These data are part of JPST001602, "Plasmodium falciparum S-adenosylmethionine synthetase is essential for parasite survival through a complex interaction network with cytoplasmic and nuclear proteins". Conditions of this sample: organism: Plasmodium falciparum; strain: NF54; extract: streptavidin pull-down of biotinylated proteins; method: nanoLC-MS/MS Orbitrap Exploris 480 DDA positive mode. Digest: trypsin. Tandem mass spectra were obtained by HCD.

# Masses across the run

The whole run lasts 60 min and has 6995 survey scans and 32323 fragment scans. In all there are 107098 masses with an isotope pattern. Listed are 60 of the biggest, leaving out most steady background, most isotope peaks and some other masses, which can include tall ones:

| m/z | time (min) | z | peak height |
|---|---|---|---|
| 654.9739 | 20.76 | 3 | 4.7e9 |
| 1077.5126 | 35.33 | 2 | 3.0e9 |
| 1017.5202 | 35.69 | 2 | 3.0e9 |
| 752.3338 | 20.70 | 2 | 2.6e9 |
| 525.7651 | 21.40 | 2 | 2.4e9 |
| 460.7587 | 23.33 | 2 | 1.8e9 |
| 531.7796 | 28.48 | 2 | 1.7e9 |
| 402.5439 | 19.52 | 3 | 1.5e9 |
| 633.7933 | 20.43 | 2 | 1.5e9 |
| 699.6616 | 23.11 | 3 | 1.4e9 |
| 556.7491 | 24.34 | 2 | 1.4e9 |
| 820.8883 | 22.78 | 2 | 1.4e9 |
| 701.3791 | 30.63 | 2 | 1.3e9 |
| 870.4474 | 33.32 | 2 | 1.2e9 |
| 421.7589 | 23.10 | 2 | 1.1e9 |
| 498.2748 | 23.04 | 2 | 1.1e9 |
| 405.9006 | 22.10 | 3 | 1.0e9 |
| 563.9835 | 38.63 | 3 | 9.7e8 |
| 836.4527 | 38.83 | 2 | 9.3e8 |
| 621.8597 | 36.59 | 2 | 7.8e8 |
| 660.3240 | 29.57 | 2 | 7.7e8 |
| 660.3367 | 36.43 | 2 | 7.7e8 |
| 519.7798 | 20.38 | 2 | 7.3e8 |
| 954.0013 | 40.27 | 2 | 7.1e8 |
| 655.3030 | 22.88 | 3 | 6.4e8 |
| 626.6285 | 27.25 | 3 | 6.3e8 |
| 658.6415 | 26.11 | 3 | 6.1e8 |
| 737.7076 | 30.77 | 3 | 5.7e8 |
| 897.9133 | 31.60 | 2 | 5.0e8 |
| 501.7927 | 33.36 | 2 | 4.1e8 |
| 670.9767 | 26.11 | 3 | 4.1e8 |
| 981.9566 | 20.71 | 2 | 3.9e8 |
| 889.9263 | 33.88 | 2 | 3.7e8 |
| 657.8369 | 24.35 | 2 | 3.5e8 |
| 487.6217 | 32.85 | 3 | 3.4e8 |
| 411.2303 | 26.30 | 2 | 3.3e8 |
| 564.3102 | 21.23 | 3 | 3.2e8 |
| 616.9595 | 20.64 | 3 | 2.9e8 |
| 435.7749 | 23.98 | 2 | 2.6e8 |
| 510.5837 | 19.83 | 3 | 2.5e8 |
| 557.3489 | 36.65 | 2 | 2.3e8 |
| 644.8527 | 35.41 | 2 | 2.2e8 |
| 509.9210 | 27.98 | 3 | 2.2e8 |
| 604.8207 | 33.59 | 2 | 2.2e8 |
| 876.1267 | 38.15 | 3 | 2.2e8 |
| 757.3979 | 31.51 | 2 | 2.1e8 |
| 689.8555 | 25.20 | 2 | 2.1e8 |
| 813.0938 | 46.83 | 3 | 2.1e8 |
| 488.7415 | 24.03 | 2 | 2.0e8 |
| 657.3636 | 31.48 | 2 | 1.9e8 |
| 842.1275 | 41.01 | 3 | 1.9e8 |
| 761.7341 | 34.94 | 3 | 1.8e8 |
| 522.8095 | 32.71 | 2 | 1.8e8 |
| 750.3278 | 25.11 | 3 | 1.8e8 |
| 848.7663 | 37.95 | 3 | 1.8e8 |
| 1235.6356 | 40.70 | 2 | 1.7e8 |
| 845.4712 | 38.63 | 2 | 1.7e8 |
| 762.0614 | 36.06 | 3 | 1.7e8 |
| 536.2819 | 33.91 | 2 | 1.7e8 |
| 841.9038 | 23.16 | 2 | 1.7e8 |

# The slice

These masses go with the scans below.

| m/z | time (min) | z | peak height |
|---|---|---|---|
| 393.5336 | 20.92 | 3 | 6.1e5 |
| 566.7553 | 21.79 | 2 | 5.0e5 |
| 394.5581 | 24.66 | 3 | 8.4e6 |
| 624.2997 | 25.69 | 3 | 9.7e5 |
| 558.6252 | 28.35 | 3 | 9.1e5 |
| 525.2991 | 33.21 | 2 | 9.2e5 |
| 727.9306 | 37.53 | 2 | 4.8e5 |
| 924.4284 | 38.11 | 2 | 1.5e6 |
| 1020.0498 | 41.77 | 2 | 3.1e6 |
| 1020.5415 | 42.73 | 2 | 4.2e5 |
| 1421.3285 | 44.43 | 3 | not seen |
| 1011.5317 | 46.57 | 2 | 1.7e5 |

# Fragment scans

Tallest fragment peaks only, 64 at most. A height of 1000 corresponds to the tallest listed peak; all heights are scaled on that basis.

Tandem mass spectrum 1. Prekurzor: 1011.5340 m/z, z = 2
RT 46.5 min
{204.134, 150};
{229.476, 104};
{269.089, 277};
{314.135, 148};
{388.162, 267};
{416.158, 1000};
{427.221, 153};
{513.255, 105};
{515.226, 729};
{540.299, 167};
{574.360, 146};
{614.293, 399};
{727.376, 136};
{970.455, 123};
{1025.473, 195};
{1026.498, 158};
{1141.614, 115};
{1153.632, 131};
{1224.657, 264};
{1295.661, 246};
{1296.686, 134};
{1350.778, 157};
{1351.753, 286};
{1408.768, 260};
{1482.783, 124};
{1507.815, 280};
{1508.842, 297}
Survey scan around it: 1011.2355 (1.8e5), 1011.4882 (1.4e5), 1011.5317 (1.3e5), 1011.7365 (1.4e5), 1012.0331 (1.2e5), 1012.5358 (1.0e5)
Explained peaks: 574.360 y5, 1153.632 y10, 1224.657 y11 +A, 1295.661 y12 +A, 1408.768 y13 +L, 1507.815 y14 +V, 269.089 b3 +GN(-nh3)N, 416.158 b4 +F, 515.226 b5 +V, 614.293 b6 +V, 727.376 b7 +L, 388.162 a4
Plausible peptides:
#1 GN(-nh3)NFVVLAADTYSINSIIK, probability 20%
#2 GNN(-nh3)FVVLAADTYSINSIIK, probability 20%
These differ only in where the modification sits.

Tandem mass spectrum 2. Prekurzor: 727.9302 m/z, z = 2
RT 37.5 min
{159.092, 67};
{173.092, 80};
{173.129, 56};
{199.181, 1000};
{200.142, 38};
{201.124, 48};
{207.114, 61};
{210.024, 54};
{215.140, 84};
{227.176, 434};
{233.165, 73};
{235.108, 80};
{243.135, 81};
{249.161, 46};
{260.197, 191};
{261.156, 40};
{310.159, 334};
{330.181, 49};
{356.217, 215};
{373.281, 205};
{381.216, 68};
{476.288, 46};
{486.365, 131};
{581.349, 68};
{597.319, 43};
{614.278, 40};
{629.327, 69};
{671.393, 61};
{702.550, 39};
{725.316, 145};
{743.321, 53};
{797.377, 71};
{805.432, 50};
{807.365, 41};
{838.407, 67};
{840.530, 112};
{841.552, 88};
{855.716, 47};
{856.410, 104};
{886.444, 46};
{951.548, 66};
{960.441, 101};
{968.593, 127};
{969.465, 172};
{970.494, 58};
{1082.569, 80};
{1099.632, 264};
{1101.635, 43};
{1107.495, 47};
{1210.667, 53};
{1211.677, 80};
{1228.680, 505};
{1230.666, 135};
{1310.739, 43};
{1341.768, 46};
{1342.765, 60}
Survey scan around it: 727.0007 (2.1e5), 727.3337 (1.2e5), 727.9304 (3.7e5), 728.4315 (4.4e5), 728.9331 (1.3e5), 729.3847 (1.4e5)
Explained peaks: 260.197 y2 +IK, 373.281 y3 +L, 486.365 y4 +I, 840.530 y5 +K(bio), 968.593 y6 +Q, 1099.632 y7 +M, 1228.680 y8 +E, 1341.768 y9 +I, 671.393 y9(2+), 227.176 b2 +II, 356.217 b3 +E, 1082.569 b7, 476.288 y6-NH3(2+), 1210.667 y8-H2O, 199.181 a2, 215.140 int. IE-CO, 243.135 int. IE, 581.349 int. K(bio)IL, 614.278 int. MQK(bio), 743.321 int. EMQK(bio), 1342.765 y9 13C
Plausible peptides:
#1 IIEMQK(bio)ILIK, probability 90%

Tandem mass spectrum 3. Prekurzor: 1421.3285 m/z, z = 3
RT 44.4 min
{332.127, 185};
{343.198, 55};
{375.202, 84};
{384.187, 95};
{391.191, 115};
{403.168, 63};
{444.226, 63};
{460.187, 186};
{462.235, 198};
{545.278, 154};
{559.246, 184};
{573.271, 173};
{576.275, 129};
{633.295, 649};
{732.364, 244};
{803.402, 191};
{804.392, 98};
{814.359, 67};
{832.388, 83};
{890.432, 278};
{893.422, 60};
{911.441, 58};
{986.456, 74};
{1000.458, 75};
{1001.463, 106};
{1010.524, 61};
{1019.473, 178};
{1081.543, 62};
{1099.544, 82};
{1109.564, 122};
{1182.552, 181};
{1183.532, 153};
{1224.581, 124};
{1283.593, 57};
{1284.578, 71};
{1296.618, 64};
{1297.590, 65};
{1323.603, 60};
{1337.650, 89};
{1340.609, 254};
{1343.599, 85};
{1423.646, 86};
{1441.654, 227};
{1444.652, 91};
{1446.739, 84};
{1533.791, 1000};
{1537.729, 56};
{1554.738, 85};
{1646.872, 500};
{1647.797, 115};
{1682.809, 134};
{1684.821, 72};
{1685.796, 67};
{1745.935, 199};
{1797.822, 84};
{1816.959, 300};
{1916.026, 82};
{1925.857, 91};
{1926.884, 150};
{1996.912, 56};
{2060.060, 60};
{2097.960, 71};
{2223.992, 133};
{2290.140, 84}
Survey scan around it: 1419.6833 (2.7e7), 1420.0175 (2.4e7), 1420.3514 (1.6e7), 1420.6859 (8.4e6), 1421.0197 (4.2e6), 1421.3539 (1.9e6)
Explained peaks: nothing assigned
Plausible peptides: no reliable match

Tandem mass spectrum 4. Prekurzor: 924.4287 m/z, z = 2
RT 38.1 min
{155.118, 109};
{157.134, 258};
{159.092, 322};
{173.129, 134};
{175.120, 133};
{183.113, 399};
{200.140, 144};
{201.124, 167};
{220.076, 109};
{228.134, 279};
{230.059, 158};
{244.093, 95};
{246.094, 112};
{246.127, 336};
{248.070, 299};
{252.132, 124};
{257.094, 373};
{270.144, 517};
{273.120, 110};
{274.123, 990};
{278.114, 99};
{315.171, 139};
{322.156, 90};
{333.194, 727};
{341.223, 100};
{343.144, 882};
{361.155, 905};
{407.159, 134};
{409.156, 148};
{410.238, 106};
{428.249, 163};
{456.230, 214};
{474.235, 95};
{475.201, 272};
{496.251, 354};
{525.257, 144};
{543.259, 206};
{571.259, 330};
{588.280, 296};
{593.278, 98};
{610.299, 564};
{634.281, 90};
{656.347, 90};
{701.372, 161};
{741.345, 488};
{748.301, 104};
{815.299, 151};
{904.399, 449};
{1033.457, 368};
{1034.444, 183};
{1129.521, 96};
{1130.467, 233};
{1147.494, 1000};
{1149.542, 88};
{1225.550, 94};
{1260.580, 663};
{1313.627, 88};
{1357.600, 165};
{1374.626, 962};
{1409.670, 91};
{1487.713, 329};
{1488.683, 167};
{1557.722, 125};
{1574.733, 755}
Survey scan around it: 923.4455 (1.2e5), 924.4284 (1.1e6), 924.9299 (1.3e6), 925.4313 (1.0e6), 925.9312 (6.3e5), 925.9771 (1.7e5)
Explained peaks: 333.194 y2 +WK, 496.251 y3 +Y, 610.299 y4 +N, 741.345 y5 +M, 904.399 y6 +Y, 1033.457 y7 +E, 1147.494 y8 +N, 1260.580 y9 +L, 1374.626 y10 +N, 1487.713 y11 +L, 1574.733 y12 +S, 274.123 b2 +IC(cam), 361.155 b3 +S, 474.235 b4 +L, 588.280 b5 +N, 701.372 b6 +L, 593.278 y4-NH3, 1130.467 y8-NH3, 1357.600 y10-NH3, 1557.722 y12-NH3, 343.144 b3-H2O, 456.230 b4-H2O, 571.259 b5-NH3, 246.127 a2, 173.129 int. SL-CO, 183.113 int. SL-H2O, 200.140 int. LN-CO, 201.124 int. SL, 220.076 int. C(cam)S-CO, 228.134 int. LN, 230.059 int. C(cam)S-H2O, 244.093 int. NE, 246.094 int. MN, 248.070 int. C(cam)S, 278.114 int. NY, 315.171 int. SLN, 407.159 int. NEY, 409.156 int. YMN, 428.249 int. SLNL, 475.201 int. C(cam)SLN, 159.092 imm. W
Plausible peptides:
#1 IC(cam)SLNLNEYMNYWK, probability 99%

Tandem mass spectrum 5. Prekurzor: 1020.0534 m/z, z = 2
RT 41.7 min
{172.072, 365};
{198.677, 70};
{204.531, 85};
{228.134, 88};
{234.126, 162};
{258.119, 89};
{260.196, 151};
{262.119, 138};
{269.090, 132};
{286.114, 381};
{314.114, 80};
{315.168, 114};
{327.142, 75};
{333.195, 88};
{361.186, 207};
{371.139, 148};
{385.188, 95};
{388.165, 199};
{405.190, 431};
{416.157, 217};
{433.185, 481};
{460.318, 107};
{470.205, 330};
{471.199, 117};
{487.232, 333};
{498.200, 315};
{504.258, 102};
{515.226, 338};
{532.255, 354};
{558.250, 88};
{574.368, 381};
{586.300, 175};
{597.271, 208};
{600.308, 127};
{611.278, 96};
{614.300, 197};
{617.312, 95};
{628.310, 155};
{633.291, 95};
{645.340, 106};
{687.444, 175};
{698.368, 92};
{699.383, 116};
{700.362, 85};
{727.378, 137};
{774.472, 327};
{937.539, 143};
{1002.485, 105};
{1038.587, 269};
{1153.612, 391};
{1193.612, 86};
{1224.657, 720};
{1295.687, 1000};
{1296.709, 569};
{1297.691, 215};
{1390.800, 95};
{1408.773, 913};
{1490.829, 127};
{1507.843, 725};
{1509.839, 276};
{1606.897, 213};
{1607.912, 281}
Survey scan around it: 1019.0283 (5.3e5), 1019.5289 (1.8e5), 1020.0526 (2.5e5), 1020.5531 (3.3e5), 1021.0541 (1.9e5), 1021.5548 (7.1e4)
Explained peaks: 260.196 y2 +IK, 460.318 y4 +SI, 687.444 y6 +IN, 774.472 y7 +S, 937.539 y8 +Y, 1038.587 y9 +T, 1153.612 y10 +D, 1224.657 y11 +A, 1295.687 y12 +A, 1408.773 y13 +L, 1507.843 y14 +V, 1606.897 y15 +V, 172.072 b2 +GN, 286.114 b3 +N, 433.185 b4 +F, 532.255 b5 +V, 1490.829 y14-NH3, 269.090 b3-NH3, 416.157 b4-NH3, 515.226 b5-NH3, 614.300 b6-NH3, 727.378 b7-NH3, 258.119 a3, 405.190 a4, 504.258 a5, 228.134 int. IN, 234.126 int. NF-CO, 262.119 int. NF, 315.168 int. SIN, 361.186 int. NFV, 1607.912 y15 13C
Plausible peptides:
#1 GNNFVVLAADTYSINSIIK, probability 90%

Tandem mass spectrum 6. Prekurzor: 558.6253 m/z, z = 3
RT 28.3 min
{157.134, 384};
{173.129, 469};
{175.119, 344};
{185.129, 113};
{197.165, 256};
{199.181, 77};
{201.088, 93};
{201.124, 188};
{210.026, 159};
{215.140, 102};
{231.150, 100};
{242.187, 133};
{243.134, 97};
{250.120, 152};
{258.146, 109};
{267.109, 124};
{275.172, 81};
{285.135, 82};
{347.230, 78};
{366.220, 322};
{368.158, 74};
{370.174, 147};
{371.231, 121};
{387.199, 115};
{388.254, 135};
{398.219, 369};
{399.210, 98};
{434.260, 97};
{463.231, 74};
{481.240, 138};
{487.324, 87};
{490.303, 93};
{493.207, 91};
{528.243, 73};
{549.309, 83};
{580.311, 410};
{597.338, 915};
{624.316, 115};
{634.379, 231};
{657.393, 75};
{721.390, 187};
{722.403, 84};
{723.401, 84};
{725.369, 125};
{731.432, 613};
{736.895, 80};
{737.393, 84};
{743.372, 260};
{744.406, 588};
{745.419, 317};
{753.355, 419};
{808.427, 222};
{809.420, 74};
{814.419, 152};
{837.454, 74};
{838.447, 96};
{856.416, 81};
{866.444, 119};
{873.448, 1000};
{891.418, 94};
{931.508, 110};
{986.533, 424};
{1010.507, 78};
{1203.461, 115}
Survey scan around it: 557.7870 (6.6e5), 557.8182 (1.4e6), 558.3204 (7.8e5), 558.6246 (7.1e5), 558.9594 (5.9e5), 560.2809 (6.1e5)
Explained peaks: 275.172 y2 +QK, 388.254 y3 +L, 487.324 y4 +V, 721.390 y6 +SM(ox), 808.427 y7 +S, 398.219 b3 +LFH, 624.316 b5 +PE, 753.355 b6 +E, 866.444 b7 +I, 258.146 y2-NH3, 371.231 y3-NH3, 657.393 y6-CH4SO, 838.447 a7
Plausible peptides:
#1 LFHPEEISSM(ox)VLQK, probability 99%
Probably mixed in: KIEFPLPDR [z=2] - 175.119 y1, 242.187 b2, 387.199 y3, 597.338 y5, 744.406 y6, 873.448 y7, 986.533 y8

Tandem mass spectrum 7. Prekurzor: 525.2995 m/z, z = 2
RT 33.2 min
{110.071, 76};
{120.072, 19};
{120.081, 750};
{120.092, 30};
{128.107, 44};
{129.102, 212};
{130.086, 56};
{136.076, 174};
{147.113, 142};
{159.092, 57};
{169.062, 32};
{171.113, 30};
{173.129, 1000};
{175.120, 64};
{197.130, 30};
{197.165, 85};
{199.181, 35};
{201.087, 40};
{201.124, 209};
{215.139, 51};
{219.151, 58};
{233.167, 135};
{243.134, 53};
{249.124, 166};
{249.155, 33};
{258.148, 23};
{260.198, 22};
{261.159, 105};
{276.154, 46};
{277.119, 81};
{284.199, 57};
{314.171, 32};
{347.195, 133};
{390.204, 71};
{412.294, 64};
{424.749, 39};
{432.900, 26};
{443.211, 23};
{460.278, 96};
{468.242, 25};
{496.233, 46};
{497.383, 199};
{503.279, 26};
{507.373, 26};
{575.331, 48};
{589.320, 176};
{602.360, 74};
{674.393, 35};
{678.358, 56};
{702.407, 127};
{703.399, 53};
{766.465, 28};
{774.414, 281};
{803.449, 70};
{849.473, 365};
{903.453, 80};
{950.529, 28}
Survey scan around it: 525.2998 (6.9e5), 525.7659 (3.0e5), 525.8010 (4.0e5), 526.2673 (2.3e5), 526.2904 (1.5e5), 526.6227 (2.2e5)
Explained peaks: 147.113 y1 +K, 276.154 y2 +E, 347.195 y3 +A, 460.278 y4 +I, 589.320 y5 +E, 702.407 y6 +L, 849.473 y7 +F, 201.124 b2 +SI, 703.399 b6, 129.102 y1-H2O, 130.086 y1-NH3, 258.148 y2-H2O, 173.129 a2, 201.087 int. AE, 215.139 int. LE-CO, 233.167 int. IF-CO, 243.134 int. LE, 261.159 int. IF, 314.171 int. EIA, 390.204 int. FLE, 120.081 imm. F
Plausible peptides:
#1 SIFLEIAEK, probability 99%

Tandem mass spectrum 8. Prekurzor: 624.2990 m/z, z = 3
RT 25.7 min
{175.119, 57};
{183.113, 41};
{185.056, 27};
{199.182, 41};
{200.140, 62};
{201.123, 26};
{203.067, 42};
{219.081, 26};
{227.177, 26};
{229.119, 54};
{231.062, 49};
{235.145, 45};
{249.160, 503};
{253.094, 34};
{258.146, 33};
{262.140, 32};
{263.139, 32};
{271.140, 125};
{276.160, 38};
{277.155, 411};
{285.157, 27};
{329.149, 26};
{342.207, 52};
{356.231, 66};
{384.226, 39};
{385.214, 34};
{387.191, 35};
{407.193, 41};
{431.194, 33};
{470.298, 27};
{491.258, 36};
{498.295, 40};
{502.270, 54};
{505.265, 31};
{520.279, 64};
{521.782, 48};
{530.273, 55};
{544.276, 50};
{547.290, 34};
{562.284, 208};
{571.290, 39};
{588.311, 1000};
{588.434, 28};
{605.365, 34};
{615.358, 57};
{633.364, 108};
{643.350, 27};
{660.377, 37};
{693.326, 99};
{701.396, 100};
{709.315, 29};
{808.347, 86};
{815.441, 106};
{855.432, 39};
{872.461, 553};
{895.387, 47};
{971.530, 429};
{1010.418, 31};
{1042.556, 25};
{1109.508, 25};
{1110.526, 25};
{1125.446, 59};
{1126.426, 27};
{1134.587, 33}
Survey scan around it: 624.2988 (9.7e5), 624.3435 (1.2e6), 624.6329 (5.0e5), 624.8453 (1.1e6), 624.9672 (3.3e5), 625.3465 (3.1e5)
Explained peaks: 276.160 y2 +EK, 505.265 y4 +TQ, 562.284 y5 +G, 693.326 y6 +M, 808.347 y7 +D, 895.387 y8 +S, 1010.418 y9 +D, 1125.446 y10 +D, 407.193 b3 +YKD, 520.279 b4 +I, 633.364 b5 +L, 258.146 y2-H2O, 387.191 y3-NH3, 544.276 y5-H2O, 502.270 b4-H2O, 615.358 b5-H2O, 605.365 a5
Plausible peptides:
#1 YKDILIDDSDMGTQEK, probability 99%
Probably mixed in: LYVGNIPGSATR [z=2] - 175.119 y1, 277.155 b2, 491.258 y5, 547.290 b5, 588.311 y6, 660.377 b6, 701.396 y7, 815.441 y8, 872.461 y9, 971.530 y10

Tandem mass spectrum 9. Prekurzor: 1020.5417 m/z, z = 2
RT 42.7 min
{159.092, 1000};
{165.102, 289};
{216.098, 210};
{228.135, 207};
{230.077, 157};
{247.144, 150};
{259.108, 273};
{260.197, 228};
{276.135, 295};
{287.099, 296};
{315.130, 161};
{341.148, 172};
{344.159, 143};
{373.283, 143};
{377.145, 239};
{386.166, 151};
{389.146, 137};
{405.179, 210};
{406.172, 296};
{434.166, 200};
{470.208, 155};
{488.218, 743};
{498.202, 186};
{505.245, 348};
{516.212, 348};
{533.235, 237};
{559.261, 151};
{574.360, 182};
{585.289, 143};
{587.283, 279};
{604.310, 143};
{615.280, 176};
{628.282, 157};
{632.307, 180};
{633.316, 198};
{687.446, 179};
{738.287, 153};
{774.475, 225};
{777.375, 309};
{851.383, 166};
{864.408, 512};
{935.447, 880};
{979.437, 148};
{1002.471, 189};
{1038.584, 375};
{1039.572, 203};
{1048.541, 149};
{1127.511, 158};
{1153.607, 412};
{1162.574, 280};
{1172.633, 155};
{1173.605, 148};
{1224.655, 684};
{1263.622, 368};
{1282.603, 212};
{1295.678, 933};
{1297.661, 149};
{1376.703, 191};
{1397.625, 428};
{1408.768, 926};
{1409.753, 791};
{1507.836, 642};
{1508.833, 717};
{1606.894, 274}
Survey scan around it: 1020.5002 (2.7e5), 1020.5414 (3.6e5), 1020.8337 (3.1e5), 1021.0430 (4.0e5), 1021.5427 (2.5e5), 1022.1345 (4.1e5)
Compared with scan 5, the neutral mass is about 0.98 Da heavier. Recurring here: that scan's y7, y9, y10, y11, y12, y13, y14 and y15. Shifted by that mass: scan 5's b3 to 287.099, b4 to 434.166, b5 to 533.235.
Explained peaks: 260.197 y2 +IK, 373.283 y3 +I, 574.360 y5 +NS, 687.446 y6 +I, 774.475 y7 +S, 1038.584 y9 +TY, 1153.607 y10 +D, 1224.655 y11 +A, 1295.678 y12 +A, 1408.768 y13 +L, 1507.836 y14 +V, 1606.894 y15 +V, 287.099 b3 +GN(deam)N, 434.166 b4 +F, 533.235 b5 +V, 632.307 b6 +V, 1002.471 b10, 604.310 y11-NH3(2+), 516.212 b5-NH3, 615.280 b6-NH3, 259.108 a3, 406.172 a4, 377.145 int. N(deam)NF, 1508.833 y14 13C
Plausible peptides:
#1 GN(deam)NFVVLAADTYSINSIIK, probability 60%
#2 GNN(deam)FVVLAADTYSINSIIK, probability 35%
These differ only in where the modification sits.

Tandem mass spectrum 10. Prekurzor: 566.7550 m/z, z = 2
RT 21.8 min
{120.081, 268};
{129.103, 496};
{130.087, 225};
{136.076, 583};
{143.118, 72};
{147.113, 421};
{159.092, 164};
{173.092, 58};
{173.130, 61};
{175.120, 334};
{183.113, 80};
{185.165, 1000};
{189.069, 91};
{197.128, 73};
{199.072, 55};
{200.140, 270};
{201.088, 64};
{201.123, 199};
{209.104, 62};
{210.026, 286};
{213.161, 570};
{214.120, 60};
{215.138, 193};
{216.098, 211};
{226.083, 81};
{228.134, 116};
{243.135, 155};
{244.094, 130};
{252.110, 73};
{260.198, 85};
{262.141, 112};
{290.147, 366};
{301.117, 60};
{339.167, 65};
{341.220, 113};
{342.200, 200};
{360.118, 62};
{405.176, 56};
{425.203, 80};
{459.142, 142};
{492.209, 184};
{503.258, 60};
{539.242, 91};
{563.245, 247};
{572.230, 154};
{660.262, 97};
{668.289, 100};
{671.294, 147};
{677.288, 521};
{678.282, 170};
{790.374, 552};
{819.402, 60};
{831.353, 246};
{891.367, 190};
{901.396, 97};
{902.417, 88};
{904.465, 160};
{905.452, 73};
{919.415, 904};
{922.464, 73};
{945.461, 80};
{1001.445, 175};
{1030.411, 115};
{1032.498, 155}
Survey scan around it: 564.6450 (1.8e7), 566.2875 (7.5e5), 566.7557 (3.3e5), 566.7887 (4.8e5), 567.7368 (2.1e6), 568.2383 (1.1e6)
Explained peaks: 147.113 y1 +K, 262.141 y2 +D, 425.203 y3 +Y, 539.242 y4 +N, 668.289 y5 +E, 831.353 y6 +Y, 1001.445 y8 +GI, 189.069 b2 +MG, 129.103 y1-H2O, 130.087 y1-NH3, 136.076 imm. Y
Plausible peptides:
#1 MGIYENYDK, probability 99%
Probably mixed in: VLELNASDDR [z=2] - 175.120 y1, 213.161 b2, 290.147 y2, 342.200 b3, 405.176 y3, 563.245 y5, 677.288 y6, 790.374 y7, 919.415 y8, 1032.498 y9

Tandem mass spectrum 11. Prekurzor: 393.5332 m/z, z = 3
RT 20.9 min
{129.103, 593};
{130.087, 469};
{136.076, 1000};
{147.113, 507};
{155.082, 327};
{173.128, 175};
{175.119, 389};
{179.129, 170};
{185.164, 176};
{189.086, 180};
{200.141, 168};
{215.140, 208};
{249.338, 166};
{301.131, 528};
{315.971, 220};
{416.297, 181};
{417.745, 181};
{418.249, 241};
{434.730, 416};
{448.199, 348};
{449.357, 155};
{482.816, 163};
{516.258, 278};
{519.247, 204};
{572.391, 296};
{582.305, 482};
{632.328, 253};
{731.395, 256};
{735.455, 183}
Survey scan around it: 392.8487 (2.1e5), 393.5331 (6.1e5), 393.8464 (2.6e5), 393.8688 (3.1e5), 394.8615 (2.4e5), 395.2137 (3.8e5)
Explained peaks: 147.113 y1 +K, 519.247 y4 +ENE, 632.328 y5 +L, 731.395 y6 +V, 434.730 y7(2+) +H, 516.258 y8(2+) +Y, 448.199 b3 +FYH, 129.103 y1-H2O, 130.087 y1-NH3, 301.131 int. YH, 136.076 imm. Y
Plausible peptides:
#1 FYHVLENEK, probability 99%

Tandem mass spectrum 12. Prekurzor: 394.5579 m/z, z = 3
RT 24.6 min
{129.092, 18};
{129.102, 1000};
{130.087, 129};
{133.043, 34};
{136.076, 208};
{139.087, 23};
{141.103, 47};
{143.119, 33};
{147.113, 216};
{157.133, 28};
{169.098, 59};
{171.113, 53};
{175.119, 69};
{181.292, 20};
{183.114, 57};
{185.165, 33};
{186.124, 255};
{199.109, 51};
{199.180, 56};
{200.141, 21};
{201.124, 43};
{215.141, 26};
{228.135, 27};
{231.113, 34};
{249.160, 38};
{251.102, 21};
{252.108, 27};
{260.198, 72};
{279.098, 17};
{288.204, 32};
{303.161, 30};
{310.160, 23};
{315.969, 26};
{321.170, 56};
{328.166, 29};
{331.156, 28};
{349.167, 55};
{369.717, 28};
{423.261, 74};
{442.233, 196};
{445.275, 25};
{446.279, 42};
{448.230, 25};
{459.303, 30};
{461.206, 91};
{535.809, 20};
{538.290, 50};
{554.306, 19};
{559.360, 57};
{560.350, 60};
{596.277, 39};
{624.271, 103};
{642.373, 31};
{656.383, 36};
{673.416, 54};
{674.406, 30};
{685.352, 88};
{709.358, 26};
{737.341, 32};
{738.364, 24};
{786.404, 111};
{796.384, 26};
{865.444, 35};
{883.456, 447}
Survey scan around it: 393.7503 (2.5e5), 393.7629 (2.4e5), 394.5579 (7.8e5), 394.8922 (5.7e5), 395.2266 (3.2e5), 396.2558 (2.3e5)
Explained peaks: 147.113 y1 +K, 260.198 y2 +I, 423.261 y3 +Y, 538.290 y4 +D, 685.352 y5 +F, 786.404 y6 +T, 883.456 y7 +P, 442.233 y7(2+), 171.113 b2 +IG, 249.160 b5(2+) +KPT, 129.102 y1-H2O, 130.087 y1-NH3, 865.444 y7-H2O, 141.103 b3-H2O(2+), 143.119 a2, 461.206 int. PTFD, 624.271 int. PTFDY, 136.076 imm. Y
Plausible peptides:
#1 IGKPTFDYIK, probability 99%

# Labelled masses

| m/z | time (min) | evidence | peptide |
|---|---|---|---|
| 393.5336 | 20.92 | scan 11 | FYHVLENEK |
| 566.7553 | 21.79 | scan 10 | MGIYENYDK |
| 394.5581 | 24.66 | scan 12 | IGKPTFDYIK |
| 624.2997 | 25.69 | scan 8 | YKDILIDDSDMGTQEK |
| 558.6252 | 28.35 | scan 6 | LFHPEEISSM(ox)VLQK |
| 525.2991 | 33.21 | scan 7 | SIFLEIAEK |
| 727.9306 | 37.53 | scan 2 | IIEMQK(bio)ILIK |
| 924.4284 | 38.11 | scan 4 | IC(cam)SLNLNEYMNYWK |
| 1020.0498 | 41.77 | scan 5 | GNNFVVLAADTYSINSIIK |
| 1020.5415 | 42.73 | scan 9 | GN(deam)NFVVLAADTYSINSIIK (site uncertain) |
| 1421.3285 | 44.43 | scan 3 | unlabelled |
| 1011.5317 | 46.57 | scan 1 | GN(-nh3)NFVVLAADTYSINSIIK (only a guess) |